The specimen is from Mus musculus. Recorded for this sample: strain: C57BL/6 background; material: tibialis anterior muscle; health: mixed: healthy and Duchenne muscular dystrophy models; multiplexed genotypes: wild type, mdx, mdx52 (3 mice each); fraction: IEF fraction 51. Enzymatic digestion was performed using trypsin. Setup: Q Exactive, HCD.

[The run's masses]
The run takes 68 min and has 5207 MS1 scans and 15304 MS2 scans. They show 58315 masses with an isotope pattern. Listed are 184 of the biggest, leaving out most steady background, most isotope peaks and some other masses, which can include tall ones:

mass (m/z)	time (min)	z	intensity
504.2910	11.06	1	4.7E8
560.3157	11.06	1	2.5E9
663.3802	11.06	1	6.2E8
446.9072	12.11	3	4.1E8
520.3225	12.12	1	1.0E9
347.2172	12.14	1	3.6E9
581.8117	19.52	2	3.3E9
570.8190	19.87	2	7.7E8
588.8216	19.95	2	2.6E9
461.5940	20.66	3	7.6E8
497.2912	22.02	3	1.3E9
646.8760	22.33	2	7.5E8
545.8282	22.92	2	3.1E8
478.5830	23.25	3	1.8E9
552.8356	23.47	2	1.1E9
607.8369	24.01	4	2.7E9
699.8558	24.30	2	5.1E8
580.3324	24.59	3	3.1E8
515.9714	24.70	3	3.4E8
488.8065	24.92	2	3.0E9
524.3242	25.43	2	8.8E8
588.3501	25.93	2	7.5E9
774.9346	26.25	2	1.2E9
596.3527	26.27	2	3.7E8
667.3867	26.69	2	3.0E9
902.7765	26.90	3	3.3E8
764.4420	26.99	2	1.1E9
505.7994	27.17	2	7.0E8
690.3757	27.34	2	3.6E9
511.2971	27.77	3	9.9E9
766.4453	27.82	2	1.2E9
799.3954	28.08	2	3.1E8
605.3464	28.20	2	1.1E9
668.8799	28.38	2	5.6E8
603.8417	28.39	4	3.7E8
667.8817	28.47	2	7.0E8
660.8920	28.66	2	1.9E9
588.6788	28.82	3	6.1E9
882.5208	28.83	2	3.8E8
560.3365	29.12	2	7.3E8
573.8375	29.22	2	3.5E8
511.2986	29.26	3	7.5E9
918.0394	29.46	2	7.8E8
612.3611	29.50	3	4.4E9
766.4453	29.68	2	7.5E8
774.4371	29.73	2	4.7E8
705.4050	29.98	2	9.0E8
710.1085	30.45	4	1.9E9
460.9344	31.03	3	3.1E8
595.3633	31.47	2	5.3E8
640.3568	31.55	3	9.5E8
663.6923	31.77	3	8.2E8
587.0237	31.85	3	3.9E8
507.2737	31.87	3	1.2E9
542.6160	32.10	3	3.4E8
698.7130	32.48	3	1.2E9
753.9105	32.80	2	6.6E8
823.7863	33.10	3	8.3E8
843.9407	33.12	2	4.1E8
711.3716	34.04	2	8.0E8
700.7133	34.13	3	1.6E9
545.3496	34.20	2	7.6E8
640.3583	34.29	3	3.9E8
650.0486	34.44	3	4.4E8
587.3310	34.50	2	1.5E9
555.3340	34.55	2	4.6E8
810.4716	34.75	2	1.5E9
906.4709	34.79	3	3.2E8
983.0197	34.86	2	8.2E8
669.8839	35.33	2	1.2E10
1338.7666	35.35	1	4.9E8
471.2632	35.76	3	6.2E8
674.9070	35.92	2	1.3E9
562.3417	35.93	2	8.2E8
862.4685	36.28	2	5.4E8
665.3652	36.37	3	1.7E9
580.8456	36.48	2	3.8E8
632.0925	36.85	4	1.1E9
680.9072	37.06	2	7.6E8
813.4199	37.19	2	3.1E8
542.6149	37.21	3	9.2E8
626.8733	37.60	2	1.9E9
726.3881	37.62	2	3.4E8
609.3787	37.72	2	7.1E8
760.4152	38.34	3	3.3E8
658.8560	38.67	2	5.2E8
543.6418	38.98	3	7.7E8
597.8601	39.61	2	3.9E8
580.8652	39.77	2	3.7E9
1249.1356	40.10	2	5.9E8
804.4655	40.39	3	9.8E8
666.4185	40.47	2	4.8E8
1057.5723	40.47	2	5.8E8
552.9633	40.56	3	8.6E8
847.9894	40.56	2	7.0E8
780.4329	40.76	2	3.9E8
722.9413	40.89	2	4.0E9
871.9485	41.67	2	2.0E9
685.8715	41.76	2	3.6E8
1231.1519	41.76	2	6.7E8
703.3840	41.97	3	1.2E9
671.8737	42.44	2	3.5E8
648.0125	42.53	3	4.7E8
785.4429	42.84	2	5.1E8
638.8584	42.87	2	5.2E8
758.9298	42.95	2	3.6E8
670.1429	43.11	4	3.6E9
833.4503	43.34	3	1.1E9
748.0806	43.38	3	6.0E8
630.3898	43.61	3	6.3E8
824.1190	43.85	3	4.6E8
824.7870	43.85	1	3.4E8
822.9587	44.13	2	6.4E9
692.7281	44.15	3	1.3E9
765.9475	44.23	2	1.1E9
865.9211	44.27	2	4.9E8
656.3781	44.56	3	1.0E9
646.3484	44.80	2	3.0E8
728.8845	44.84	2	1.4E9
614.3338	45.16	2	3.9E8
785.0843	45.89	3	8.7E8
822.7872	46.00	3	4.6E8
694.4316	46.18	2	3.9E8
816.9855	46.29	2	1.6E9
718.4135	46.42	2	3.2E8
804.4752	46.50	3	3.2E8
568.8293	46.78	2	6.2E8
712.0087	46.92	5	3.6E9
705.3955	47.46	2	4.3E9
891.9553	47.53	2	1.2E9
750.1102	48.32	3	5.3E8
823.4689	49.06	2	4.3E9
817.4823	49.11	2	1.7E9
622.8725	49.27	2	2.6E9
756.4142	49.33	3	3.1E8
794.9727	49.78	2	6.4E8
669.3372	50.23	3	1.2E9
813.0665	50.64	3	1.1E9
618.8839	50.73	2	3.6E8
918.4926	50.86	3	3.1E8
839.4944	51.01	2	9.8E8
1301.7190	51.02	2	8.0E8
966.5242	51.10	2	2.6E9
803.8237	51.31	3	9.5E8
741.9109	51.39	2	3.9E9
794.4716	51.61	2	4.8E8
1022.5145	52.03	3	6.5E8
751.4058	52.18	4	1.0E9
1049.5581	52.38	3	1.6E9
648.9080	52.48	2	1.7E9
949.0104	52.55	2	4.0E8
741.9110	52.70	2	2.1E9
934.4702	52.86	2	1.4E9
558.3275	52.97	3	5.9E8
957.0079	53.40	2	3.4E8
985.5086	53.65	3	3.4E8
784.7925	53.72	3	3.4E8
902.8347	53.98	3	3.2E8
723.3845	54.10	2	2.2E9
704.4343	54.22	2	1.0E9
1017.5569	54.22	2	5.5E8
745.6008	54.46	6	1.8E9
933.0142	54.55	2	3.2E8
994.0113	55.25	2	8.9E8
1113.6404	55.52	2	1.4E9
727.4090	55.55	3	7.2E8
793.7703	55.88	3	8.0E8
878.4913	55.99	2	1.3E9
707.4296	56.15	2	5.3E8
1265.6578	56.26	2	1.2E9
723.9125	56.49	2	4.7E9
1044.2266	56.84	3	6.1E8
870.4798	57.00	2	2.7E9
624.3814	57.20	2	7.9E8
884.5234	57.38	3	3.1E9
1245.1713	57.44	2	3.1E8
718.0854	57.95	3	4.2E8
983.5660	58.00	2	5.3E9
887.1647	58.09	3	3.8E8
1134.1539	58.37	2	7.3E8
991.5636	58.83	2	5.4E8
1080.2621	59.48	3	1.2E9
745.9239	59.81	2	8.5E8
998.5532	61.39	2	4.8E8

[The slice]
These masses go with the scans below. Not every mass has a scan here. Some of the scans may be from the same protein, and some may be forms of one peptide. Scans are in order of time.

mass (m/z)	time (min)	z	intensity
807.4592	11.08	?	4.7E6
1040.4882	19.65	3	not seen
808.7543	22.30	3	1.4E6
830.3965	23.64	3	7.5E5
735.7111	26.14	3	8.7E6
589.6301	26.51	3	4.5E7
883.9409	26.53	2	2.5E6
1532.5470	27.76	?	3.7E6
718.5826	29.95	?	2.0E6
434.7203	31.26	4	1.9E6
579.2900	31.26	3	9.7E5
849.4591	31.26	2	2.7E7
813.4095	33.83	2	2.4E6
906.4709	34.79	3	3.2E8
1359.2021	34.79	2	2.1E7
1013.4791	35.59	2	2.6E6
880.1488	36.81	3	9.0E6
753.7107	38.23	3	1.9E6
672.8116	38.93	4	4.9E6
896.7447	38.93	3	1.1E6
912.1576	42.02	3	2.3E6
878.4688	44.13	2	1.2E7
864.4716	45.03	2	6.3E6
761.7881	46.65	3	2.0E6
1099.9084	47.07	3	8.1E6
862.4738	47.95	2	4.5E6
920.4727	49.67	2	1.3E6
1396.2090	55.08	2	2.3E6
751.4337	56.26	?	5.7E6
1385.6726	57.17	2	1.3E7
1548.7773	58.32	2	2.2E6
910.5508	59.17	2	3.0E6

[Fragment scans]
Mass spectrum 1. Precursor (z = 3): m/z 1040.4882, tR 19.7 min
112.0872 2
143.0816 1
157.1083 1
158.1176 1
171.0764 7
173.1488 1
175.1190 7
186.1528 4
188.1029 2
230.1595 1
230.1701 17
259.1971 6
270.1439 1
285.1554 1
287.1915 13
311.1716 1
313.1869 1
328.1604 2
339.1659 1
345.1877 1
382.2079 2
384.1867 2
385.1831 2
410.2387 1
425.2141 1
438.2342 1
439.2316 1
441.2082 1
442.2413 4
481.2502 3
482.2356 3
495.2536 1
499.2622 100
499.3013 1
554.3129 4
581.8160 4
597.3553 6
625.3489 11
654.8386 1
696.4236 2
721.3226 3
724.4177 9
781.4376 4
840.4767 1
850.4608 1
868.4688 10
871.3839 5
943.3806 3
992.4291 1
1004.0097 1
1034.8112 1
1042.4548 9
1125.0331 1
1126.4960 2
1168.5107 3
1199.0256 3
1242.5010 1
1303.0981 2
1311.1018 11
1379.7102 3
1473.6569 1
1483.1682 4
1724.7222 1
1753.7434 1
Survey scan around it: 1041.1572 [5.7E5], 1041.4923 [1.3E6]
Candidate peptides:
#1 [+229.1629]-GPP[+15.9949]GAVGSP[+15.9949]GVNGAP[+15.9949]GEAGRDGNP[+15.9949]GSDGPP[+15.9949]GR [35%]
Source protein: Collagen alpha-2(I) chain (Col1a2, Q01149), if the peptide is right
Identified fragments: 112.0872 [imm. R-NH3], 143.0816 [internal P[+15.9949]G-CO], 157.1083 [y1-H2O], 171.0764 [internal P[+15.9949]G], 175.1190 [y1], 230.1701 [cleaved tag], 259.1971 [a1], 270.1439 [internal P[+15.9949]GV], 285.1554 [internal GAVG], 287.1915 [b1], 328.1604 [y3-NH3], 339.1659 [internal PP[+15.9949]GA], 345.1877 [y3], 384.1867 [internal P[+15.9949]GVN], 425.2141 [y4-NH3], 438.2342 [internal PP[+15.9949]GAV], 441.2082 [internal P[+15.9949]GVNG], 442.2413 [y4], 482.2356 [y5-NH3], 495.2536 [internal PP[+15.9949]GAVG], 499.2622 [y5], 554.3129 [b4], 597.3553 [a5], 625.3489 [b5], 696.4236 [a6], 721.3226 [y15^2+], 724.4177 [b6], 781.4376 [b7], 840.4767 [a8], 850.4608 [b8-H2O], 868.4688 [b8], 871.3839 [y9], 1034.8112 [parent-NH3^3+], 1042.4548 [y11], 1125.0331 [b23^2+], 1126.4960 [y24^2+], 1311.1018 [b27^2+], 1379.7102 [b14]

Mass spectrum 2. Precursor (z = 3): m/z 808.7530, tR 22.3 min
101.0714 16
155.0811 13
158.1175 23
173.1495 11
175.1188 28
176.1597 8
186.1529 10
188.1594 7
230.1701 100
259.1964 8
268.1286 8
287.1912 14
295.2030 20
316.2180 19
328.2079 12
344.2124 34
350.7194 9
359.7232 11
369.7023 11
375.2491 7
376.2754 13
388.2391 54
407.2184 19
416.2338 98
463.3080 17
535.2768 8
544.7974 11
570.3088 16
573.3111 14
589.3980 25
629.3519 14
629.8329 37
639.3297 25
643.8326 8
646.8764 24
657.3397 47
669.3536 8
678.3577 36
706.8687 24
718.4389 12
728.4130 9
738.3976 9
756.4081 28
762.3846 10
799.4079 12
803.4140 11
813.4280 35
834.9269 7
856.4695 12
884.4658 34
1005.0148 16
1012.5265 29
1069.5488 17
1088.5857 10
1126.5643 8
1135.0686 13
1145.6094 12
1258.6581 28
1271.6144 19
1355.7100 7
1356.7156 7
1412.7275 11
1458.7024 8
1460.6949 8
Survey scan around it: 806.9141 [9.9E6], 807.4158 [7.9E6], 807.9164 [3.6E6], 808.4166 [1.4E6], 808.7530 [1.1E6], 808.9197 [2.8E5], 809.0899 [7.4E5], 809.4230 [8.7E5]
Candidate peptides:
#1 [+229.1629]-GEPGSVGAQGPP[+15.9949]GPSGEEGK[+229.1629]R [90%]
Source protein: Collagen alpha-2(I) chain (Col1a2, Q01149)
Identified fragments: 101.0714 [imm. Q], 155.0811 [internal PG], 175.1188 [y1], 230.1701 [cleaved tag], 259.1964 [a1], 268.1286 [internal GPP[+15.9949]], 287.1912 [b1], 295.2030 [y3^2+], 350.7194 [y4-H2O^2+], 359.7232 [y4^2+], 388.2391 [a2], 416.2338 [b2], 544.7974 [y8^2+], 570.3088 [b4], 573.3111 [y9^2+], 589.3980 [y3], 629.8329 [y10^2+], 639.3297 [b5-H2O], 657.3397 [b5], 669.3536 [y11-H2O^2+], 678.3577 [y11^2+], 706.8687 [y12^2+], 718.4389 [y4], 728.4130 [a6], 738.3976 [b6-H2O], 756.4081 [b6], 762.3846 [y13-NH3^2+], 813.4280 [b7], 834.9269 [y15^2+], 856.4695 [a8], 884.4658 [b8], 1005.0148 [y19^2+], 1012.5265 [b9], 1069.5488 [b10], 1088.5857 [y8], 1145.6094 [y9], 1258.6581 [y10], 1355.7100 [y11], 1356.7156 [y11 isotope], 1412.7275 [y12]

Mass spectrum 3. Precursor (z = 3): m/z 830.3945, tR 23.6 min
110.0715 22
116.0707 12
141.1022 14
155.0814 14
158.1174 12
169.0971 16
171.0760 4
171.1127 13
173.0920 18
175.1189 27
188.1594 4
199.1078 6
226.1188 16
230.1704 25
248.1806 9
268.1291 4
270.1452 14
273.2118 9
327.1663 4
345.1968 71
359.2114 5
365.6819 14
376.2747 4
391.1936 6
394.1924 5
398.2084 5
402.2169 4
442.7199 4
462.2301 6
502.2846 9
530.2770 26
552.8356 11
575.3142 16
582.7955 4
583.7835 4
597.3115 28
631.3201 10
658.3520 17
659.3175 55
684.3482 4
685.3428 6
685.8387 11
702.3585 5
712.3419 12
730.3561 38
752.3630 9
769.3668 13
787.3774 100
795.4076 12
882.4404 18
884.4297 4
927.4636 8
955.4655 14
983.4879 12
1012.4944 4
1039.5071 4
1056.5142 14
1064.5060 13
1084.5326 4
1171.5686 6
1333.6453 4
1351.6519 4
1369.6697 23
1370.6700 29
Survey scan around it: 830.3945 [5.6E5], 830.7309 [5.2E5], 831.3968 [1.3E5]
Candidate peptides:
#1 [+229.1629]-N[+0.9840]GQEAGPATPTSTTSHM[+15.9949]LASER [90%]
#2 [+229.1629]-N[+0.9840]GQEAGPATP[+15.9949]TSTTSHMLASER [5%]
The peaks do not settle the modification site.
Source protein: Interferon-activable protein 204 (Ifi204, P0DOV2) (or a close relative)
Identified fragments for the first candidate: 110.0715 [imm. H], 141.1022 [internal PA-CO], 155.0814 [internal GP], 169.0971 [internal PA], 171.1127 [internal TP-CO], 173.0920 [internal AT], 175.1189 [y1], 199.1078 [internal TP], 226.1188 [internal AGP], 230.1704 [cleaved tag], 270.1452 [internal PAT], 327.1663 [internal GPAT], 345.1968 [b1], 391.1936 [y3], 402.2169 [b2], 462.2301 [y4], 502.2846 [a3], 530.2770 [b3], 575.3142 [y5], 631.3201 [a4], 658.3520 [y6-CH4SO], 659.3175 [b4], 702.3585 [a5], 712.3419 [b5-H2O], 730.3561 [b5], 769.3668 [b6-H2O], 787.3774 [b6], 795.4076 [y7-CH4SO], 882.4404 [y8-CH4SO], 884.4297 [b7], 955.4655 [b8], 983.4879 [y9-CH4SO], 1056.5142 [b9], 1084.5326 [y10-CH4SO], 1171.5686 [y11-CH4SO], 1369.6697 [y13-CH4SO], 1370.6700 [y13-CH4SO isotope]

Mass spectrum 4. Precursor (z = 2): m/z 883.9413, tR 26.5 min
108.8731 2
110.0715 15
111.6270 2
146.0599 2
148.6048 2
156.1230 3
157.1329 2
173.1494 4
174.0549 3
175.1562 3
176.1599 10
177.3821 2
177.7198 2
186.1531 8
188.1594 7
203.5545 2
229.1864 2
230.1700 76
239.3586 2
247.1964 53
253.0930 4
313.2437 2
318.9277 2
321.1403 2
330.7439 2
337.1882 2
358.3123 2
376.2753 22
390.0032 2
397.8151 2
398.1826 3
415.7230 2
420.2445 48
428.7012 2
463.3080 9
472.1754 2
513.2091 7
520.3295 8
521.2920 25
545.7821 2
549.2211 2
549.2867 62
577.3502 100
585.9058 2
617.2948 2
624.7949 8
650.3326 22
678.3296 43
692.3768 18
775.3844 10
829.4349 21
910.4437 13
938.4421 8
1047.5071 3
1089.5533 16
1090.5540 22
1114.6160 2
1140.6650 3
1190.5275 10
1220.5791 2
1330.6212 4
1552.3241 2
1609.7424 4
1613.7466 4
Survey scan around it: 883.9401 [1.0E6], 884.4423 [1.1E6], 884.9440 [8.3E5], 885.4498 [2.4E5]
Candidate peptides:
#1 [+229.1629]-W[+3.9949]EEPYHDGGSK[+229.1629] [90%]
Source protein: Titin (Ttn, A2ASS6)
Identified fragments: 110.0715 [imm. H], 230.1700 [cleaved tag], 253.0930 [internal HD], 376.2753 [y1], 398.1826 [internal PYH], 420.2445 [b1], 463.3080 [y2], 513.2091 [internal PYHD], 520.3295 [y3], 521.2920 [a2], 549.2867 [b2], 577.3502 [y4], 650.3326 [a3], 678.3296 [b3], 692.3768 [y5], 775.3844 [b4], 829.4349 [y6], 938.4421 [b5], 1089.5533 [y8], 1090.5540 [y8 isotope], 1190.5275 [b7], 1330.6212 [y10-NH3]

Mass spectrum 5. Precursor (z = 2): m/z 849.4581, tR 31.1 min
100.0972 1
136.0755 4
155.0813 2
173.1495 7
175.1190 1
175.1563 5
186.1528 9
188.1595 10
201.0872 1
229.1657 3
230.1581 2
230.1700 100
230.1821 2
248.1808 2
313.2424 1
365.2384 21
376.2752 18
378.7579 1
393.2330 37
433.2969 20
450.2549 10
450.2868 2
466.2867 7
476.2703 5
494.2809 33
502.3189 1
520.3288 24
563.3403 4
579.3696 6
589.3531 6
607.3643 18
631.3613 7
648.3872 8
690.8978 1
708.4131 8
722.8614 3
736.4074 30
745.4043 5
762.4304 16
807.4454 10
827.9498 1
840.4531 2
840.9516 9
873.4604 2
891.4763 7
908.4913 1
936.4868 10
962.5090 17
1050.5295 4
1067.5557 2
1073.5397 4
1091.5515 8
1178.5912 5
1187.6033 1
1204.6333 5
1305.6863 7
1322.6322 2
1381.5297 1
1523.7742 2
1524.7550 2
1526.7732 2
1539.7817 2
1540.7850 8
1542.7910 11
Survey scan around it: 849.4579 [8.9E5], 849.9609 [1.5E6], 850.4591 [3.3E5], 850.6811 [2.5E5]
Candidate peptides:
#1 [+229.1629]-YTIEAENQSGK[+229.1629] [99%]
Source protein: Titin (Ttn, A2ASS6)
Identified fragments: 136.0755 [imm. Y], 201.0872 [internal EA], 230.1700 [cleaved tag], 365.2384 [a1], 376.2752 [y1], 393.2330 [b1], 433.2969 [y2], 466.2867 [a2], 476.2703 [b2-H2O], 494.2809 [b2], 502.3189 [y3-H2O], 520.3288 [y3], 579.3696 [a3], 589.3531 [b3-H2O], 607.3643 [b3], 631.3613 [y4-NH3], 648.3872 [y4], 708.4131 [a4], 736.4074 [b4], 745.4043 [y5-NH3], 762.4304 [y5], 807.4454 [b5], 840.4531 [parent-H2O^2+], 840.9516 [parent-NH3^2+], 873.4604 [y6-H2O], 891.4763 [y6], 908.4913 [a6], 936.4868 [b6], 962.5090 [y7], 1050.5295 [b7], 1073.5397 [y8-H2O], 1091.5515 [y8], 1178.5912 [b8], 1187.6033 [y9-NH3], 1204.6333 [y9], 1305.6863 [y10], 1322.6322 [b10]

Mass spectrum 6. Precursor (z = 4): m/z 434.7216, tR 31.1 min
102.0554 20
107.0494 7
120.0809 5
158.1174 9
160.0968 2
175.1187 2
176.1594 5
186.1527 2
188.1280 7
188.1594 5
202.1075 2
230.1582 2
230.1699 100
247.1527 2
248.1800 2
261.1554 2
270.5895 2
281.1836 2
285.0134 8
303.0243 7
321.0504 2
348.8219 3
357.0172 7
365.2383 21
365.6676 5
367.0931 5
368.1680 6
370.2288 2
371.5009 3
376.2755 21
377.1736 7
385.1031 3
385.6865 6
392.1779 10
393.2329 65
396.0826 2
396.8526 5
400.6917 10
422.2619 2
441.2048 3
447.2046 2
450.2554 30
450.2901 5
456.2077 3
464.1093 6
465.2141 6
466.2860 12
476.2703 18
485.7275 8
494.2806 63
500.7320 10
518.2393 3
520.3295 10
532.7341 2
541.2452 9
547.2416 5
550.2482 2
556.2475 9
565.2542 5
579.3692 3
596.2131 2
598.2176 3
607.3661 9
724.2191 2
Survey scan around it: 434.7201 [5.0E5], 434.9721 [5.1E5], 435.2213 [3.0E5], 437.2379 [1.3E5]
Relative to scan 5, this peptide measures about 37.96 Da heavier. Recurring here: that scan's b1, b2, b3, y1 and y3.
Candidate peptides:
#1 [+229.1629]-YTIEAENQSGK[+229.1629] with a potassium ion in place of a proton (+37.956 Da); the site is not settled [90%]
Source protein: Titin (Ttn, A2ASS6)
Identified fragments: 102.0554 [imm. E], 230.1699 [cleaved tag], 365.2383 [a1], 376.2755 [y1], 393.2329 [b1], 456.2077 [y6-H2O^2+], 465.2141 [y6^2+], 466.2860 [a2], 476.2703 [b2-H2O], 494.2806 [b2], 500.7320 [y7^2+], 520.3295 [y3], 556.2475 [y8-H2O^2+], 565.2542 [y8^2+], 579.3692 [a3], 607.3661 [b3]

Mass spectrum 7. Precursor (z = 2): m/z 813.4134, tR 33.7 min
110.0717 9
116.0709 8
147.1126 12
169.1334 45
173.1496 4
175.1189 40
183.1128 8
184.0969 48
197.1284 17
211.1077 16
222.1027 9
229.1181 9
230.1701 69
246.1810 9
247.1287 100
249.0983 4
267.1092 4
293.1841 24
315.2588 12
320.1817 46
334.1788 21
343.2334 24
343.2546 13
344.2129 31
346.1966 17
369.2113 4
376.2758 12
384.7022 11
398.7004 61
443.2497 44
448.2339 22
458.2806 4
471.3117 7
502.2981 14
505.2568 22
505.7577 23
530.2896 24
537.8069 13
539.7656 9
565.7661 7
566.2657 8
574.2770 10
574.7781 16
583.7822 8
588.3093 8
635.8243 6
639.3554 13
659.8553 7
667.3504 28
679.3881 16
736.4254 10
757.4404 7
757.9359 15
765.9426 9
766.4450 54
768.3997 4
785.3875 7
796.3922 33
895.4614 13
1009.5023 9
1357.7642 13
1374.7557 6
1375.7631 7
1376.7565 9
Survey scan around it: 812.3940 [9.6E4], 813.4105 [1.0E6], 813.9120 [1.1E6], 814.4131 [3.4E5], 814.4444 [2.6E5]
Candidate peptides: no peptide assigned

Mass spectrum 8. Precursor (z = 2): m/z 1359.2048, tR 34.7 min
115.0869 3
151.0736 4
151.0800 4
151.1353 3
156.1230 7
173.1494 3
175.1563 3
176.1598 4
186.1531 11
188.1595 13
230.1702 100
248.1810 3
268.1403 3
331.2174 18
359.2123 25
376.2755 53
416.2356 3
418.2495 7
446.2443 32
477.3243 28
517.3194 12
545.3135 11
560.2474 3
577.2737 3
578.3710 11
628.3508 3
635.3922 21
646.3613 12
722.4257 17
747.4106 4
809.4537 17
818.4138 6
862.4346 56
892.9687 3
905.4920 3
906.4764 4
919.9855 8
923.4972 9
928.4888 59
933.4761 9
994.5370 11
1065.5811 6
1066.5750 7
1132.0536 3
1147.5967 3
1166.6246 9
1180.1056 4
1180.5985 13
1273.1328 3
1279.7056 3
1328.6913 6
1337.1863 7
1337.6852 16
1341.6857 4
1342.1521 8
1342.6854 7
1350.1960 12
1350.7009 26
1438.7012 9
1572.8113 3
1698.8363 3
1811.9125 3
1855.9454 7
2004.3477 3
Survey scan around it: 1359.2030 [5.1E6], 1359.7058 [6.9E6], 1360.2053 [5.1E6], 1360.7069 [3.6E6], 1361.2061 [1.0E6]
Candidate peptides:
#1 [+229.1629]-ESVTTDAGRYEITAANSSGTTK[+229.1629] [99%]
Source protein: Titin (Ttn, A2ASS6)
Identified fragments: 230.1702 [cleaved tag], 331.2174 [a1], 359.2123 [b1], 376.2755 [y1], 418.2495 [a2], 446.2443 [b2], 477.3243 [y2], 517.3194 [a3], 545.3135 [b3], 578.3710 [y3], 628.3508 [b4-H2O], 635.3922 [y4], 646.3613 [b4], 722.4257 [y5], 747.4106 [b5], 809.4537 [y6], 818.4138 [b13-NH3^2+], 862.4346 [b6], 892.9687 [y15^2+], 905.4920 [y7-H2O], 906.4764 [y7-NH3], 923.4972 [y7], 928.4888 [y16^2+], 933.4761 [b7], 994.5370 [y8], 1065.5811 [y9], 1066.5750 [y9 isotope], 1166.6246 [y10], 1180.1056 [y21^2+], 1279.7056 [y11], 1350.1960 [parent-H2O^2+], 1350.7009 [parent-NH3^2+], 1438.7012 [b11]

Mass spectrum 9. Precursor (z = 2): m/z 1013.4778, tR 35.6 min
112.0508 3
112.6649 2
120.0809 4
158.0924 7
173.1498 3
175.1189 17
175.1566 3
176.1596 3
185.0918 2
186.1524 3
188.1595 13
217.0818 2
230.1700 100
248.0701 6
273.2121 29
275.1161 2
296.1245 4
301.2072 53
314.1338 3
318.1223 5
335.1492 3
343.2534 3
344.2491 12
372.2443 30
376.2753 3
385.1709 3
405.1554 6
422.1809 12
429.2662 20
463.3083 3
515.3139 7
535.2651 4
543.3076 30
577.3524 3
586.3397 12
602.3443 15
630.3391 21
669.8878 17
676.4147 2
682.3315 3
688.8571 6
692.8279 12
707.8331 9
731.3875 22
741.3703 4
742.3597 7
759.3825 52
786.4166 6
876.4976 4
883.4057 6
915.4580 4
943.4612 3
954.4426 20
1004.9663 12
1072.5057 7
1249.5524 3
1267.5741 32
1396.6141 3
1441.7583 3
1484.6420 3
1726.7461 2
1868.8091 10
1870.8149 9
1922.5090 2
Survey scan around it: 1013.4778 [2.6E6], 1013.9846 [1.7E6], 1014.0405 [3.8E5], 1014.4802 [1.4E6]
Candidate peptides:
#1 [+229.1629]-AAGNSEPSEASNFISC[+57.0215]R [99%]
Source protein: Titin (Ttn, A2ASS6)
Identified fragments: 120.0809 [imm. F], 158.0924 [y1-NH3], 175.1189 [y1], 185.0918 [internal PS], 217.0818 [internal SE], 230.1700 [cleaved tag], 248.0701 [internal SC[+57.0215]], 273.2121 [a1], 296.1245 [internal SEP-H2O], 301.2072 [b1], 314.1338 [internal SEP], 318.1223 [y2-NH3], 335.1492 [y2], 344.2491 [a2], 372.2443 [b2], 385.1709 [internal PSEA], 405.1554 [y3-NH3], 422.1809 [y3], 429.2662 [b3], 515.3139 [a4], 535.2651 [y4], 543.3076 [b4], 602.3443 [a5], 630.3391 [b5], 682.3315 [y5], 731.3875 [a6], 741.3703 [b6-H2O], 742.3597 [b6-NH3], 759.3825 [b6], 883.4057 [y7], 943.4612 [b8], 954.4426 [y8], 1004.9663 [parent-NH3^2+], 1072.5057 [b9], 1249.5524 [y11-H2O], 1267.5741 [y11], 1396.6141 [y12]

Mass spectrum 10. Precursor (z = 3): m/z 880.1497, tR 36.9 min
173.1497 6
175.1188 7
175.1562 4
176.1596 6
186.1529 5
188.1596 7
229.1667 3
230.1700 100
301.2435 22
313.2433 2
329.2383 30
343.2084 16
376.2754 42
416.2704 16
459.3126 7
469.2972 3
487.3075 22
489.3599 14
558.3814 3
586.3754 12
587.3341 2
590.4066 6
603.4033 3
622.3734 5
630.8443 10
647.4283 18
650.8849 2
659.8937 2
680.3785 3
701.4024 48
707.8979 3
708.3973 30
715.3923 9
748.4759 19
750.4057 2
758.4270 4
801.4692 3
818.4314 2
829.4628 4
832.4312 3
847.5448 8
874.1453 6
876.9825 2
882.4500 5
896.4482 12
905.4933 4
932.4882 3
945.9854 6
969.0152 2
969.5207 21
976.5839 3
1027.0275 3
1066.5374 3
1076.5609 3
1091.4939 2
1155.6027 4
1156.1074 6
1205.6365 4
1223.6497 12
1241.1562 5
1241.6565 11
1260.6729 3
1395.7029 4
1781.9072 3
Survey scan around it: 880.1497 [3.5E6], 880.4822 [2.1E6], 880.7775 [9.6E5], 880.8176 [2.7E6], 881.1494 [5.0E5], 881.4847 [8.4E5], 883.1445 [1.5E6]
Candidate peptides:
#1 [+229.1629]-VSAVN[+0.9840]GAGK[+229.1629]GDSC[+57.0215]EVTGTIK[+229.1629] [99%]
Source protein: Titin (Ttn, A2ASS6)
Identified fragments: 230.1700 [cleaved tag], 301.2435 [a1], 329.2383 [b1], 376.2754 [y1], 416.2704 [b2], 459.3126 [a3], 469.2972 [b3-H2O], 487.3075 [b3], 489.3599 [y2], 558.3814 [a4], 586.3754 [b4], 587.3341 [internal GK[+229.1629]GD], 590.4066 [y3], 622.3734 [b9^2+], 647.4283 [y4], 650.8849 [b10^2+], 701.4024 [b5], 708.3973 [b11^2+], 748.4759 [y5], 758.4270 [b6], 801.4692 [a7], 829.4628 [b7], 847.5448 [y6], 874.1453 [parent-H2O^3+], 876.9825 [y12^2+], 896.4482 [b14^2+], 905.4933 [y13^2+], 932.4882 [y14-NH3^2+], 945.9854 [b15^2+], 969.5207 [y15^2+], 976.5839 [y7], 1027.0275 [y16^2+], 1066.5374 [b18-H2O^2+], 1076.5609 [y17^2+], 1155.6027 [y19^2+], 1156.1074 [y19^2+ isotope], 1205.6365 [y9-H2O], 1223.6497 [y9], 1395.7029 [y11]

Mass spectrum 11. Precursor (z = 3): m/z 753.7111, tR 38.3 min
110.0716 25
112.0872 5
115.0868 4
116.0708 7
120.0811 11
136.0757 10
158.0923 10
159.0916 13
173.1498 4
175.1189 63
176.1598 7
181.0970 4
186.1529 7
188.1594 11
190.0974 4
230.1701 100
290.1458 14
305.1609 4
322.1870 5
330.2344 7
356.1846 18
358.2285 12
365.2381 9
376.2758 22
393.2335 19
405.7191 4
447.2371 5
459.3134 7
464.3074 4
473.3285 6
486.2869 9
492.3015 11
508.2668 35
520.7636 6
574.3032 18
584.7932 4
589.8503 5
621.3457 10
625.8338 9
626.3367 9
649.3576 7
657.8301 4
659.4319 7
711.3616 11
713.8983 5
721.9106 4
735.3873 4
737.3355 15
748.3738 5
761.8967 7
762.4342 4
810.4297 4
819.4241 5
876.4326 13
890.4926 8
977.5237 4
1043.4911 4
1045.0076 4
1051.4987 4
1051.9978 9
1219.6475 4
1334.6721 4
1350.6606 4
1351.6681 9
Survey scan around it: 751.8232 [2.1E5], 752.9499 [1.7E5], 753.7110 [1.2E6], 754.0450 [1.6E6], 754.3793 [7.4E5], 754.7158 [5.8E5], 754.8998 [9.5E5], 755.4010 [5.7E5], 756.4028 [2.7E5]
Candidate peptides:
#1 [+229.1629]-YVENNK[+229.1629]NSDNDWFR [99%]
Source protein: Ubiquitin-fold modifier-conjugating enzyme 1 (Ufc1, Q9CR09)
Identified fragments: 112.0872 [imm. R-NH3], 120.0811 [imm. F], 136.0757 [imm. Y], 158.0923 [y1-NH3], 159.0916 [imm. W], 175.1189 [y1], 230.1701 [cleaved tag], 305.1609 [y2-NH3], 322.1870 [y2], 365.2381 [a1], 393.2335 [b1], 464.3074 [a2], 492.3015 [b2], 508.2668 [y3], 621.3457 [b3], 735.3873 [b4], 737.3355 [y5], 761.8967 [b9^2+], 876.4326 [b11^2+]

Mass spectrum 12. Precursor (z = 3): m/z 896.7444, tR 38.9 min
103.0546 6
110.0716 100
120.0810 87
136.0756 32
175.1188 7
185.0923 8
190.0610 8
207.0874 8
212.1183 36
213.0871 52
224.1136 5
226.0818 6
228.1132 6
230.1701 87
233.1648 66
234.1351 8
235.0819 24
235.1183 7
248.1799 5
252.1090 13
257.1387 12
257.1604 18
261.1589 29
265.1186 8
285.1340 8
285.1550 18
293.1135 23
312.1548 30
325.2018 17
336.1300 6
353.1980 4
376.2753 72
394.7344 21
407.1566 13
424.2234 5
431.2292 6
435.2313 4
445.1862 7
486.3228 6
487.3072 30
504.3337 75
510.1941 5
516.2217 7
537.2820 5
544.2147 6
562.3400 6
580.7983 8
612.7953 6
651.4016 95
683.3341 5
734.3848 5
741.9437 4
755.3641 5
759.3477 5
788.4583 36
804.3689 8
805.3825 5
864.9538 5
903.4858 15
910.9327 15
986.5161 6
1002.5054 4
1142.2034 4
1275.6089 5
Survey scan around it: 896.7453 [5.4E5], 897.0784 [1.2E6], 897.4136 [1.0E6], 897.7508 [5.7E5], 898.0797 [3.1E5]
Candidate peptides:
#1 FIYENHPDVFSDSSM[+15.9949]DHFQK[+229.1629] [90%]
Source protein: Myozenin-1 (Myoz1, Q9JK37)
Identified fragments: 110.0716 [imm. H], 120.0810 [imm. F], 136.0756 [imm. Y], 185.0923 [internal PD-CO], 213.0871 [internal PD], 224.1136 [internal NH-CO], 230.1701 [cleaved tag], 233.1648 [a2], 235.1183 [internal HP], 252.1090 [internal NH], 257.1387 [internal HF-CO], 261.1589 [b2], 265.1186 [internal YE-CO], 285.1340 [internal HF], 293.1135 [internal YE], 312.1548 [internal PDV], 376.2753 [y1], 394.7344 [y4^2+], 407.1566 [internal YEN], 424.2234 [b3], 486.3228 [y2-H2O], 487.3072 [y2-NH3], 504.3337 [y2], 544.2147 [internal YENH], 580.7983 [y8-CH4SO^2+], 612.7953 [y8^2+], 651.4016 [y3], 788.4583 [y4], 804.3689 [b6], 903.4858 [y5], 1275.6089 [y9-CH4SO]

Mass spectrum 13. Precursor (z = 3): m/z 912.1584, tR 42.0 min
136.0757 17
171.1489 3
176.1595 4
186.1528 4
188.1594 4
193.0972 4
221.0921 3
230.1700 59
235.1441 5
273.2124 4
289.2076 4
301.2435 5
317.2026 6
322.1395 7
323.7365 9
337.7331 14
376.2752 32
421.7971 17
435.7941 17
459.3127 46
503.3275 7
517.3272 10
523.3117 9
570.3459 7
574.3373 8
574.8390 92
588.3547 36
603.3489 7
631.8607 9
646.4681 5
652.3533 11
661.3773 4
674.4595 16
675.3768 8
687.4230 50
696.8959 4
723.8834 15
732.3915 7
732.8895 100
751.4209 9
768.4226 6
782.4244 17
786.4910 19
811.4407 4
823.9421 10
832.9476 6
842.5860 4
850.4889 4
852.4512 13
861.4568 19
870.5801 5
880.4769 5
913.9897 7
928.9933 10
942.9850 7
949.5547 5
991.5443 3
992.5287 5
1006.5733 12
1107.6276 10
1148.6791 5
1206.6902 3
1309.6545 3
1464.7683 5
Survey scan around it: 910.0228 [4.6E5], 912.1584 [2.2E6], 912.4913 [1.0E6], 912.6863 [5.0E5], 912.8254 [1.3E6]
Candidate peptides:
#1 [+229.1629]-SK[+229.1629]PVYDGGSDVTGYVVEM[+15.9949]K[+229.1629] [99%]
Source protein: Titin (Ttn, A2ASS6)
Identified fragments: 136.0757 [imm. Y], 193.0972 [internal GY-CO], 221.0921 [internal GY], 230.1700 [cleaved tag], 289.2076 [a1], 317.2026 [b1], 322.1395 [internal TGY], 337.7331 [b2^2+], 376.2752 [y1], 435.7941 [b4^2+], 459.3127 [y2-CH4SO], 517.3272 [b5^2+], 523.3117 [y2], 574.8390 [b6^2+], 588.3547 [y3-CH4SO], 603.3489 [b7^2+], 631.8607 [b8^2+], 646.4681 [a2], 652.3533 [y3], 674.4595 [b2], 675.3768 [b9^2+], 687.4230 [y4-CH4SO], 723.8834 [b10-H2O^2+], 732.8895 [b10^2+], 751.4209 [y4], 782.4244 [b11^2+], 786.4910 [y5-CH4SO], 823.9421 [b12-H2O^2+], 832.9476 [b12^2+], 842.5860 [a4], 850.4889 [y5], 852.4512 [b13-H2O^2+], 861.4568 [b13^2+], 870.5801 [b4], 942.9850 [b14^2+], 949.5547 [y6-CH4SO], 992.5287 [b15^2+], 1006.5733 [y7-CH4SO], 1107.6276 [y8-CH4SO], 1148.6791 [b6], 1206.6902 [y9-CH4SO], 1464.7683 [b10]

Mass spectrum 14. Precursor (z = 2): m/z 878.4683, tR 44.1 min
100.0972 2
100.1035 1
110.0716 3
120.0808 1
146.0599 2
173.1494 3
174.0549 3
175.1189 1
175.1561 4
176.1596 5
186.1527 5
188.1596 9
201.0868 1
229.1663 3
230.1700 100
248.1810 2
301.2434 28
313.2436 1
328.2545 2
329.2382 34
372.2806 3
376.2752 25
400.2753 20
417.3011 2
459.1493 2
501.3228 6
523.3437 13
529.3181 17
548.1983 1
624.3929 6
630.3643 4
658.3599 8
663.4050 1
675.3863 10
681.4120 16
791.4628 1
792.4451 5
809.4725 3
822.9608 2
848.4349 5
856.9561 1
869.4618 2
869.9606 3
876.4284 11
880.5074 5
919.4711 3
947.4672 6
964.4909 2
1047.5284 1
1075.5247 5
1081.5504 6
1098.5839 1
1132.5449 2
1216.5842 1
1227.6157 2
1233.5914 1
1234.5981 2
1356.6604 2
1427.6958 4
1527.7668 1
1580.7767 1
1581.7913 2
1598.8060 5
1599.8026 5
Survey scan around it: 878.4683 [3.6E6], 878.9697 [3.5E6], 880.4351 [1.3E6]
Candidate peptides:
#1 [+229.1629]-VAEEW[+31.9898]AQGTFK[+229.1629] [90%]
Source protein: Argininosuccinate lyase (Asl, Q91YI0)
Identified fragments: 120.0808 [imm. F], 201.0868 [internal AE], 230.1700 [cleaved tag], 301.2434 [a1], 329.2382 [b1], 372.2806 [a2], 376.2752 [y1], 400.2753 [b2], 501.3228 [a3], 523.3437 [y2], 529.3181 [b3], 548.1983 [internal AEEW[+31.9898]], 624.3929 [y3], 630.3643 [a4], 658.3599 [b4], 663.4050 [y4-H2O], 681.4120 [y4], 791.4628 [y5-H2O], 792.4451 [y5-NH3], 809.4725 [y5], 848.4349 [a5], 869.4618 [parent-H2O^2+], 869.9606 [parent-NH3^2+], 876.4284 [b5], 880.5074 [y6], 919.4711 [a6], 947.4672 [b6], 1047.5284 [a7], 1075.5247 [b7], 1081.5504 [y7-NH3], 1098.5839 [y7], 1132.5449 [b8], 1227.6157 [y8], 1233.5914 [b9], 1234.5981 [b9 isotope], 1356.6604 [y9], 1427.6958 [y10]

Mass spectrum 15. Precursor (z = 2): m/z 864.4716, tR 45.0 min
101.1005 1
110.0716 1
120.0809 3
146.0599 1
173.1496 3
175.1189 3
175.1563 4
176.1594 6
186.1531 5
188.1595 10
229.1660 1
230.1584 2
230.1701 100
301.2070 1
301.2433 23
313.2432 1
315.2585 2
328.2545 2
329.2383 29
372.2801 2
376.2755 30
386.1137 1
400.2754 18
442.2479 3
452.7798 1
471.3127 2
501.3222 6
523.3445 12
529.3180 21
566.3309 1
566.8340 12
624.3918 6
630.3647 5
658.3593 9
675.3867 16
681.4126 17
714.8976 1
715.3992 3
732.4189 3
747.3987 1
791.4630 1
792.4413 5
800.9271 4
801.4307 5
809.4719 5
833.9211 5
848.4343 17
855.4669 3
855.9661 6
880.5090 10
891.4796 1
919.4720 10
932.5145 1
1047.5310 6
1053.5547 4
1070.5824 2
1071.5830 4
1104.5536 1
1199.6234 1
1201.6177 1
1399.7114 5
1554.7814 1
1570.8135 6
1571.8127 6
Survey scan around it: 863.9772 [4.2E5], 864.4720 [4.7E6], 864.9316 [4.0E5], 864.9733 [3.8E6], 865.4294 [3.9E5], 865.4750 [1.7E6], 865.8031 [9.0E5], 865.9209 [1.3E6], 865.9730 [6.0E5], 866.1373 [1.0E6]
Against scan 14, this peptide measures about 27.99 Da lighter. Shared peaks include scan 14's b3, b4, y1, y2, y3, y4, y5 and y6. Moved by the same mass: that scan's b5 to 848.4343, b6 to 919.4720, b7 to 1047.5310, b8 to 1104.5536, y7 to 1070.5824.
Candidate peptides:
#1 [+229.1629]-VAEEW[+3.9949]AQGTFK[+229.1629] [90%]
Source protein: Argininosuccinate lyase (Asl, Q91YI0)
Identified fragments: 120.0809 [imm. F], 230.1701 [cleaved tag], 301.2433 [a1], 329.2383 [b1], 372.2801 [a2], 376.2755 [y1], 400.2754 [b2], 501.3222 [a3], 523.3445 [y2], 529.3180 [b3], 624.3918 [y3], 630.3647 [a4], 658.3593 [b4], 681.4126 [y4], 791.4630 [y5-H2O], 792.4413 [y5-NH3], 809.4719 [y5], 848.4343 [b5], 855.4669 [parent-H2O^2+], 855.9661 [parent-NH3^2+], 880.5090 [y6], 891.4796 [a6], 919.4720 [b6], 1047.5310 [b7], 1053.5547 [y7-NH3], 1070.5824 [y7], 1104.5536 [b8], 1199.6234 [y8], 1399.7114 [y10]

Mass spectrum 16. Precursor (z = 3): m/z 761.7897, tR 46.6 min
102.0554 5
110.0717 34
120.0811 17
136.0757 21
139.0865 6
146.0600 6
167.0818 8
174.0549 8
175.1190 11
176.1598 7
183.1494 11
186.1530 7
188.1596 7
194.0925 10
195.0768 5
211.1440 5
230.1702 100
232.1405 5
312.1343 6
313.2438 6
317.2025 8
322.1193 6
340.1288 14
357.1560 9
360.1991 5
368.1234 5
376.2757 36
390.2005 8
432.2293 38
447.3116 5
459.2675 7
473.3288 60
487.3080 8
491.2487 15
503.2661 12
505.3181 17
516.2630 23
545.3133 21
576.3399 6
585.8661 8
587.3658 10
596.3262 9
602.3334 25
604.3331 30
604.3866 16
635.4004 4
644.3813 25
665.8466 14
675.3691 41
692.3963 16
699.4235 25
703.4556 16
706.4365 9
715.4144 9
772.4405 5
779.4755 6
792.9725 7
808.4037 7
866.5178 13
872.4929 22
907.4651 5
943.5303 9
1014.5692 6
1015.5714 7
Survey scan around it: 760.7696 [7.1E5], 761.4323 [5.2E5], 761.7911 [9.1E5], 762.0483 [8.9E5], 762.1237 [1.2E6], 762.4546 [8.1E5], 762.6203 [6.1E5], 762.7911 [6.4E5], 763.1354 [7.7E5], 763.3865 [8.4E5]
Candidate peptides:
#1 [+229.1629]-SDLVLDAAVGGK[+229.1629]PEPK[+229.1629] [99%]
Source protein: Titin (Ttn, A2ASS6)
Identified fragments: 102.0554 [imm. E], 230.1702 [cleaved tag], 317.2025 [b1], 376.2757 [y1], 432.2293 [b2], 473.3288 [y2], 545.3133 [b3], 585.8661 [y7^2+], 635.4004 [y8^2+], 644.3813 [b4], 699.4235 [y4], 706.4365 [y10^2+], 792.9725 [b12^2+], 872.4929 [b6], 943.5303 [b7], 1014.5692 [b8], 1015.5714 [b8 isotope]

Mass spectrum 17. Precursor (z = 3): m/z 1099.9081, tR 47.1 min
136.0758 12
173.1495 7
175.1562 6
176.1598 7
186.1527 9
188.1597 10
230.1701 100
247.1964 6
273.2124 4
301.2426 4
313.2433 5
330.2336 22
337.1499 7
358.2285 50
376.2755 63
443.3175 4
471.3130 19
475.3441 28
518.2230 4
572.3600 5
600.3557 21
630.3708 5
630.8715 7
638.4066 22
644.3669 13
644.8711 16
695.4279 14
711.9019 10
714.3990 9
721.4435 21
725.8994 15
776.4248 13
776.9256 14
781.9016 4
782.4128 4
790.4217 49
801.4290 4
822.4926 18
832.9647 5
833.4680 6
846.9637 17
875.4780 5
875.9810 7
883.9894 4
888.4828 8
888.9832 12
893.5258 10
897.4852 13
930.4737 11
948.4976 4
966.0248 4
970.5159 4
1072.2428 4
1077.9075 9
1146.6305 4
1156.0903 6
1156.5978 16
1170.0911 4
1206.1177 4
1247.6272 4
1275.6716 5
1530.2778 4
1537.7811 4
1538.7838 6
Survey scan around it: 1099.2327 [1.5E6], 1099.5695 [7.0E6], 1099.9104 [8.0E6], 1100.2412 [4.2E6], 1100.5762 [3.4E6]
Candidate peptides:
#1 [+229.1629]-QLENSEK[+229.1629]YEITYEDGVATMYVK[+229.1629] [99%]
Source protein: Titin (Ttn, A2ASS6)
Identified fragments: 136.0758 [imm. Y], 230.1701 [cleaved tag], 330.2336 [a1], 358.2285 [b1], 376.2755 [y1], 443.3175 [a2], 471.3130 [b2], 475.3441 [y2], 572.3600 [a3], 600.3557 [b3], 638.4066 [y3], 644.3669 [b7^2+], 644.8711 [b7^2+ isotope], 714.3990 [b4], 725.8994 [b8^2+], 781.9016 [b9-NH3^2+], 790.4217 [b9^2+], 801.4290 [b5], 846.9637 [b10^2+], 888.4828 [b11-H2O^2+], 888.9832 [b11-H2O^2+ isotope], 897.4852 [b11^2+], 930.4737 [b6], 1170.0911 [b16-H2O^2+]

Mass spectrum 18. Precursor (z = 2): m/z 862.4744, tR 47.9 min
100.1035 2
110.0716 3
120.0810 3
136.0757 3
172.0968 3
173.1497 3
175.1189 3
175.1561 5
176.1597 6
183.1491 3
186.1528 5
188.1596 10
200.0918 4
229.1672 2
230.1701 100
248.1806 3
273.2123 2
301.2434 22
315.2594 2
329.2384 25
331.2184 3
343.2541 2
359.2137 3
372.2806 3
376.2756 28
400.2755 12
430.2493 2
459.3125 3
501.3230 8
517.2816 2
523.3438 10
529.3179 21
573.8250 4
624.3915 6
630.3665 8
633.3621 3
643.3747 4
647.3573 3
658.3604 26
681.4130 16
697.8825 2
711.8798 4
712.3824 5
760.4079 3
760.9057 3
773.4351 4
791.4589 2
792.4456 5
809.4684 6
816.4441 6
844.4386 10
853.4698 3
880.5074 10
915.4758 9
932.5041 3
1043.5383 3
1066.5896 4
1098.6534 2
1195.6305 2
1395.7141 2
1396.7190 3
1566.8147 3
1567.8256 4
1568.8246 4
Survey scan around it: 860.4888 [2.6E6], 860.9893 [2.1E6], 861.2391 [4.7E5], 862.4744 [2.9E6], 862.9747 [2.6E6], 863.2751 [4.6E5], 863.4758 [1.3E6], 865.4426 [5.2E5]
Relative to scan 15, this peptide measures about 3.99 Da lighter. The peaks in common include scan 15's b3, b4, y1, y2, y3, y4, y5 and y6. Moved by the same mass: scan 15's b5 to 844.4386, b6 to 915.4758, b7 to 1043.5383, y7 to 1066.5896, y8 to 1195.6305.
Candidate peptides:
#1 [+229.1629]-VAEEWAQGTFK[+229.1629] [99%]
Source protein: Argininosuccinate lyase (Asl, Q91YI0)
Identified fragments: 120.0810 [imm. F], 230.1701 [cleaved tag], 301.2434 [a1], 329.2384 [b1], 372.2806 [a2], 376.2756 [y1], 400.2755 [b2], 501.3230 [a3], 523.3438 [y2], 529.3179 [b3], 624.3915 [y3], 630.3665 [a4], 658.3604 [b4], 681.4130 [y4], 791.4589 [y5-H2O], 792.4456 [y5-NH3], 809.4684 [y5], 816.4441 [a5], 844.4386 [b5], 853.4698 [parent-H2O^2+], 880.5074 [y6], 915.4758 [b6], 1043.5383 [b7], 1066.5896 [y7], 1195.6305 [y8], 1395.7141 [y10], 1396.7190 [y10 isotope]

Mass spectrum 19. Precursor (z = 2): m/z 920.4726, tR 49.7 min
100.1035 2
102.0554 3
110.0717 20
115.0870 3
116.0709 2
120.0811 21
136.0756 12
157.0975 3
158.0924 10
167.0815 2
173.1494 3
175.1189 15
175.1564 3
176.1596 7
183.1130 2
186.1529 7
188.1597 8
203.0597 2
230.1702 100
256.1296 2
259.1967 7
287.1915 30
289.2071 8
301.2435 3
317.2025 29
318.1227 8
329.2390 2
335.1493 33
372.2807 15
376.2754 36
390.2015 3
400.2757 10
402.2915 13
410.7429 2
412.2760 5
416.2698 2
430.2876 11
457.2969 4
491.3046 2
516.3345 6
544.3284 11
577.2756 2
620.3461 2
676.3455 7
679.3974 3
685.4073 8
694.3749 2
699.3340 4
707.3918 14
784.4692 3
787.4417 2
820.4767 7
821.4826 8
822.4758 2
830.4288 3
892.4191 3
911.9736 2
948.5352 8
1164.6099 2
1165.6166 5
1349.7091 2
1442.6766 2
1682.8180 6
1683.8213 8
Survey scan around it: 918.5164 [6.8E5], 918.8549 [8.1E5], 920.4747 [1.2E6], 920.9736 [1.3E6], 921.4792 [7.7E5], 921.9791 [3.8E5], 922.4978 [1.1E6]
Candidate peptides:
#1 [+229.1629]-GIGSYLQSEVIEC[+57.0215]R [90%]
Source protein: Titin (Ttn, A2ASS6)
Identified fragments: 102.0554 [imm. E], 136.0756 [imm. Y], 158.0924 [y1-NH3], 175.1189 [y1], 230.1702 [cleaved tag], 259.1967 [a1], 287.1915 [b1], 318.1227 [y2-NH3], 335.1493 [y2], 372.2807 [a2], 400.2757 [b2], 457.2969 [b3], 516.3345 [a4], 544.3284 [b4], 577.2756 [y4], 676.3455 [y5], 679.3974 [a5], 707.3918 [b5], 820.4767 [b6], 892.4191 [y7], 948.5352 [b7], 1164.6099 [b9]

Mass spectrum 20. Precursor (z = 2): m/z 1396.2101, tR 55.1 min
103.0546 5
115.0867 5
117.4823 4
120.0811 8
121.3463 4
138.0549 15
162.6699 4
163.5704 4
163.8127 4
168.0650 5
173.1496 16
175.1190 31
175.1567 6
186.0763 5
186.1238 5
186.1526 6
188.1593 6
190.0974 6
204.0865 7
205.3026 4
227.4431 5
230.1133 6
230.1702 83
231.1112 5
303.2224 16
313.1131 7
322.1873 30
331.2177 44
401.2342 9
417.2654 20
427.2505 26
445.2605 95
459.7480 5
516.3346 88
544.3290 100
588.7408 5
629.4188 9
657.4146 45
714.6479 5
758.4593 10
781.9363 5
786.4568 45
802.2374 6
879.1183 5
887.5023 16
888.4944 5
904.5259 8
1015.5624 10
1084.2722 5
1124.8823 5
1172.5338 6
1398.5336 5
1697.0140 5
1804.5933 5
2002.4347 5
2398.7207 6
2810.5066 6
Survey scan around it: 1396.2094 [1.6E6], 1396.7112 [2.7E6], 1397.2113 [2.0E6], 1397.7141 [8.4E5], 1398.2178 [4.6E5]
Candidate peptides:
#1 [+229.1629]-TNVIETQFTVSGLTQNSQYEFR [90%]
Source protein: Titin (Ttn, A2ASS6)
Identified fragments: 120.0811 [imm. F], 175.1190 [y1], 230.1133 [internal TQ], 230.1702 [cleaved tag], 303.2224 [a1], 322.1873 [y2], 331.2177 [b1], 417.2654 [a2], 427.2505 [b2-H2O], 445.2605 [b2], 516.3346 [a3], 544.3290 [b3], 629.4188 [a4], 657.4146 [b4], 758.4593 [a5], 786.4568 [b5], 887.5023 [b6], 1015.5624 [b7], 1172.5338 [y9]

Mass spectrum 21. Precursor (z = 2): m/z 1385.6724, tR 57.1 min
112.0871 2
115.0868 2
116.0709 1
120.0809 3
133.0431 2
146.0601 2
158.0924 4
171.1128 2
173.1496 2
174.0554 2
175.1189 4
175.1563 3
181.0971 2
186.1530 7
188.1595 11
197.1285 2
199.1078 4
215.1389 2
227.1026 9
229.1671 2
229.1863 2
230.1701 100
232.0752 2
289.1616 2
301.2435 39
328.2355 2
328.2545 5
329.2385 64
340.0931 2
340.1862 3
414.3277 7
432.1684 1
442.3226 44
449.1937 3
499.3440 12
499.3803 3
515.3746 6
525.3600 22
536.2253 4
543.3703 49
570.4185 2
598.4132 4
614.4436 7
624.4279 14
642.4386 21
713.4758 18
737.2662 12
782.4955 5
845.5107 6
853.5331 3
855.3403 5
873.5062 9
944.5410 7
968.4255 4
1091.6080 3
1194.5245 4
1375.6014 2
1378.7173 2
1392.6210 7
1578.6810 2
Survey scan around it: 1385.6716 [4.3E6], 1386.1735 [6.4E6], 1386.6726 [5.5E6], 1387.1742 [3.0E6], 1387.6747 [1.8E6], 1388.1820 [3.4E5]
Candidate peptides:
#1 [+229.1629]-VLTVAC[+57.0215]AFTGEPTPEITW[+31.9898]SC[+57.0215]GGR [90%]
Source protein: Titin (Ttn, A2ASS6)
Identified fragments: 112.0871 [imm. R-NH3], 120.0809 [imm. F], 133.0431 [imm. C(cam)], 158.0924 [y1-NH3], 171.1128 [internal VA], 175.1189 [y1], 181.0971 [internal PT-H2O], 197.1285 [internal LT-H2O], 199.1078 [internal PT], 215.1389 [internal LT], 227.1026 [internal EP], 230.1701 [cleaved tag], 232.0752 [internal AC[+57.0215]], 289.1616 [y3], 301.2435 [a1], 329.2385 [b1], 340.1862 [internal PEI], 414.3277 [a2], 432.1684 [y4-NH3], 442.3226 [b2], 449.1937 [y4], 515.3746 [a3], 525.3600 [b3-H2O], 536.2253 [y5], 543.3703 [b3], 614.4436 [a4], 624.4279 [b4-H2O], 642.4386 [b4], 713.4758 [b5], 737.2662 [y6-NH3], 845.5107 [a6], 855.3403 [y7], 873.5062 [b6], 944.5410 [b7], 968.4255 [y8], 1091.6080 [b8], 1194.5245 [y10], 1375.6014 [y12-NH3], 1378.7173 [b11], 1392.6210 [y12], 1578.6810 [y14]

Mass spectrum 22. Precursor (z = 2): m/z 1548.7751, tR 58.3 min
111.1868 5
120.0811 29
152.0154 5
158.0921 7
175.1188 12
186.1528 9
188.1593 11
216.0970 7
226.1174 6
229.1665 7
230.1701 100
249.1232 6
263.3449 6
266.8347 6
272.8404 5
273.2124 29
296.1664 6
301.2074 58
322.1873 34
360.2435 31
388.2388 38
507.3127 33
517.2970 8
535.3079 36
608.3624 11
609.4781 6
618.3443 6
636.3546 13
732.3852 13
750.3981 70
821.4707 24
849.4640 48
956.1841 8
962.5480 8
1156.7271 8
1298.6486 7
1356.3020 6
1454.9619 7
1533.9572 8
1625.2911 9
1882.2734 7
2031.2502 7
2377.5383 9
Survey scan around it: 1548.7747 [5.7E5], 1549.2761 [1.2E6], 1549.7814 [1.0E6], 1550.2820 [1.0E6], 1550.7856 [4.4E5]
Relative to scan 20, this peptide measures about 305.13 Da heavier. The peaks in common include that scan's y1 and y2. Moved by the same mass: that scan's b1 to 636.3546 (b4 here), b2 to 750.3981 (b5 here), b3 to 849.4640 (b6 here), b4 to 962.5480 (b7 here).
Candidate peptides:
#1 [+229.1629]-ASFTNVIETQFTVSGLTQNSQYEFR [90%]
Source protein: Titin (Ttn, A2ASS6)
Identified fragments: 120.0811 [imm. F], 158.0921 [y1-NH3], 175.1188 [y1], 216.0970 [internal TN], 230.1701 [cleaved tag], 249.1232 [internal FT], 273.2124 [a1], 301.2074 [b1], 322.1873 [y2], 360.2435 [a2], 388.2388 [b2], 507.3127 [a3], 517.2970 [b3-H2O], 535.3079 [b3], 608.3624 [a4], 618.3443 [b4-H2O], 636.3546 [b4], 732.3852 [b5-H2O], 750.3981 [b5], 821.4707 [a6], 849.4640 [b6], 962.5480 [b7]

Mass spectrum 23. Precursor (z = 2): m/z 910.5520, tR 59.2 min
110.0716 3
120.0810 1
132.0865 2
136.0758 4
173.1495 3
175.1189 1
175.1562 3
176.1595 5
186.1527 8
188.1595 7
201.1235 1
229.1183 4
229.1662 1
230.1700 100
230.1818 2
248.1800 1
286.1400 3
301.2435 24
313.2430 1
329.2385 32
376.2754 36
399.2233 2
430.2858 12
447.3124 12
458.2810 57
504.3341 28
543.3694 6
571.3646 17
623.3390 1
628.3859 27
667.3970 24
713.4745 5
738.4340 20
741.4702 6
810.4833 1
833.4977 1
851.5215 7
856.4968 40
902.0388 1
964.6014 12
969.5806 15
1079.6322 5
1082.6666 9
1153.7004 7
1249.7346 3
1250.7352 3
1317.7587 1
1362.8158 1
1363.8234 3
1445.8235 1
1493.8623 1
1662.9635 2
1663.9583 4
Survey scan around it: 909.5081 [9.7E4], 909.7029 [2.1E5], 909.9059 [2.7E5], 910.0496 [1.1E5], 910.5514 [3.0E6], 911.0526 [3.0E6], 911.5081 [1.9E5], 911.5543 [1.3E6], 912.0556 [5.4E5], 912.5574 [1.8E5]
Candidate peptides:
#1 [+229.1629]-VELGIDLLAYGAK[+229.1629] [99%]
Source protein: Myozenin-1 (Myoz1, Q9JK37)
Identified fragments: 136.0758 [imm. Y], 201.1235 [internal ID-CO], 229.1183 [internal ID], 230.1700 [cleaved tag], 286.1400 [internal GID], 301.2435 [a1], 329.2385 [b1], 376.2754 [y1], 399.2233 [internal LGID], 430.2858 [a2], 447.3124 [y2], 458.2810 [b2], 504.3341 [y3], 543.3694 [a3], 571.3646 [b3], 628.3859 [b4], 667.3970 [y4], 713.4745 [a5], 738.4340 [y5], 741.4702 [b5], 851.5215 [y6], 856.4968 [b6], 902.0388 [parent-NH3^2+], 964.6014 [y7], 969.5806 [b7], 1079.6322 [y8], 1082.6666 [b8], 1153.7004 [b9], 1249.7346 [y10], 1250.7352 [y10 isotope], 1362.8158 [y11]

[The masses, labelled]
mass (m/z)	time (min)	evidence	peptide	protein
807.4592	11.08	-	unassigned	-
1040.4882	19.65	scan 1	[+229.1629]-GPP[+15.9949]GAVGSP[+15.9949]GVNGAP[+15.9949]GEAGRDGNP[+15.9949]GSDGPP[+15.9949]GR (only a guess)	Col1a2, if the peptide is right
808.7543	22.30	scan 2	[+229.1629]-GEPGSVGAQGPP[+15.9949]GPSGEEGK[+229.1629]R	Col1a2
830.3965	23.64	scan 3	[+229.1629]-N[+0.9840]GQEAGPATPTSTTSHM[+15.9949]LASER (site uncertain)	Ifi204 (or a close relative)
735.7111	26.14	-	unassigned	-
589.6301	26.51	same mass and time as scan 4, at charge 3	[+229.1629]-W[+3.9949]EEPYHDGGSK[+229.1629]	Ttn
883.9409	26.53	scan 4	[+229.1629]-W[+3.9949]EEPYHDGGSK[+229.1629]	Ttn
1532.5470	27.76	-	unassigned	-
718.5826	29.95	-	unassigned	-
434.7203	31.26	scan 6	[+229.1629]-YTIEAENQSGK[+229.1629] plus a potassium ion in place of a proton (+37.956 Da), site not determined	Ttn
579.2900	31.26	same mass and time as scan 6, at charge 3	[+229.1629]-YTIEAENQSGK[+229.1629], carrying a potassium ion in place of a proton (+37.956 Da) at an undetermined site	Ttn
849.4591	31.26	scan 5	[+229.1629]-YTIEAENQSGK[+229.1629]	Ttn
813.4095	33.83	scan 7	unassigned	-
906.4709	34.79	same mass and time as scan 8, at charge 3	[+229.1629]-ESVTTDAGRYEITAANSSGTTK[+229.1629]	Ttn
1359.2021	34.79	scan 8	[+229.1629]-ESVTTDAGRYEITAANSSGTTK[+229.1629]	Ttn
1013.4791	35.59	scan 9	[+229.1629]-AAGNSEPSEASNFISC[+57.0215]R	Ttn
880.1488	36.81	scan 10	[+229.1629]-VSAVN[+0.9840]GAGK[+229.1629]GDSC[+57.0215]EVTGTIK[+229.1629]	Ttn
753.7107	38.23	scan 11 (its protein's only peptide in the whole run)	[+229.1629]-YVENNK[+229.1629]NSDNDWFR	Ufc1 (rests on one peptide)
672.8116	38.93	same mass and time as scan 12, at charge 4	FIYENHPDVFSDSSM[+15.9949]DHFQK[+229.1629]	Myoz1
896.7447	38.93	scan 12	FIYENHPDVFSDSSM[+15.9949]DHFQK[+229.1629]	Myoz1
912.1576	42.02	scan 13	[+229.1629]-SK[+229.1629]PVYDGGSDVTGYVVEM[+15.9949]K[+229.1629]	Ttn
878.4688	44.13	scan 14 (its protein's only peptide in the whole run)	[+229.1629]-VAEEW[+31.9898]AQGTFK[+229.1629]	Asl (rests on one peptide)
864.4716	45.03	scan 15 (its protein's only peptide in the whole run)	[+229.1629]-VAEEW[+3.9949]AQGTFK[+229.1629]	Asl (rests on one peptide)
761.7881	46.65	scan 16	[+229.1629]-SDLVLDAAVGGK[+229.1629]PEPK[+229.1629]	Ttn
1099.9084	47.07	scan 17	[+229.1629]-QLENSEK[+229.1629]YEITYEDGVATMYVK[+229.1629]	Ttn
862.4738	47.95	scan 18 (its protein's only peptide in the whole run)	[+229.1629]-VAEEWAQGTFK[+229.1629]	Asl (rests on one peptide)
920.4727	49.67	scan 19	[+229.1629]-GIGSYLQSEVIEC[+57.0215]R	Ttn
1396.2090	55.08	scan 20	[+229.1629]-TNVIETQFTVSGLTQNSQYEFR	Ttn
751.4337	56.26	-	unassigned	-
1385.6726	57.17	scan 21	[+229.1629]-VLTVAC[+57.0215]AFTGEPTPEITW[+31.9898]SC[+57.0215]GGR	Ttn
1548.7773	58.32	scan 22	[+229.1629]-ASFTNVIETQFTVSGLTQNSQYEFR	Ttn
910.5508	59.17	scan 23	[+229.1629]-VELGIDLLAYGAK[+229.1629]	Myoz1

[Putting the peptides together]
- Scans 4, 5, 6, 8, 9, 10, 13, 16, 17, 19, 20, 21 and 22: 12 peptides of Titin (Ttn, A2ASS6). These scans cover residues 28327-28348, 28606-28630, 28977-28995, 30117-30136, 30650-30660, 30852-30867, 31109-31125, 31304-31314, 31702-31715, 33397-33418 and 35134-35156 of its 35213 residues.
- Scans 12 and 23: 2 peptides of Myozenin-1 (Myoz1, Q9JK37). These scans cover residues 70-89 and 197-209 of its 296 residues.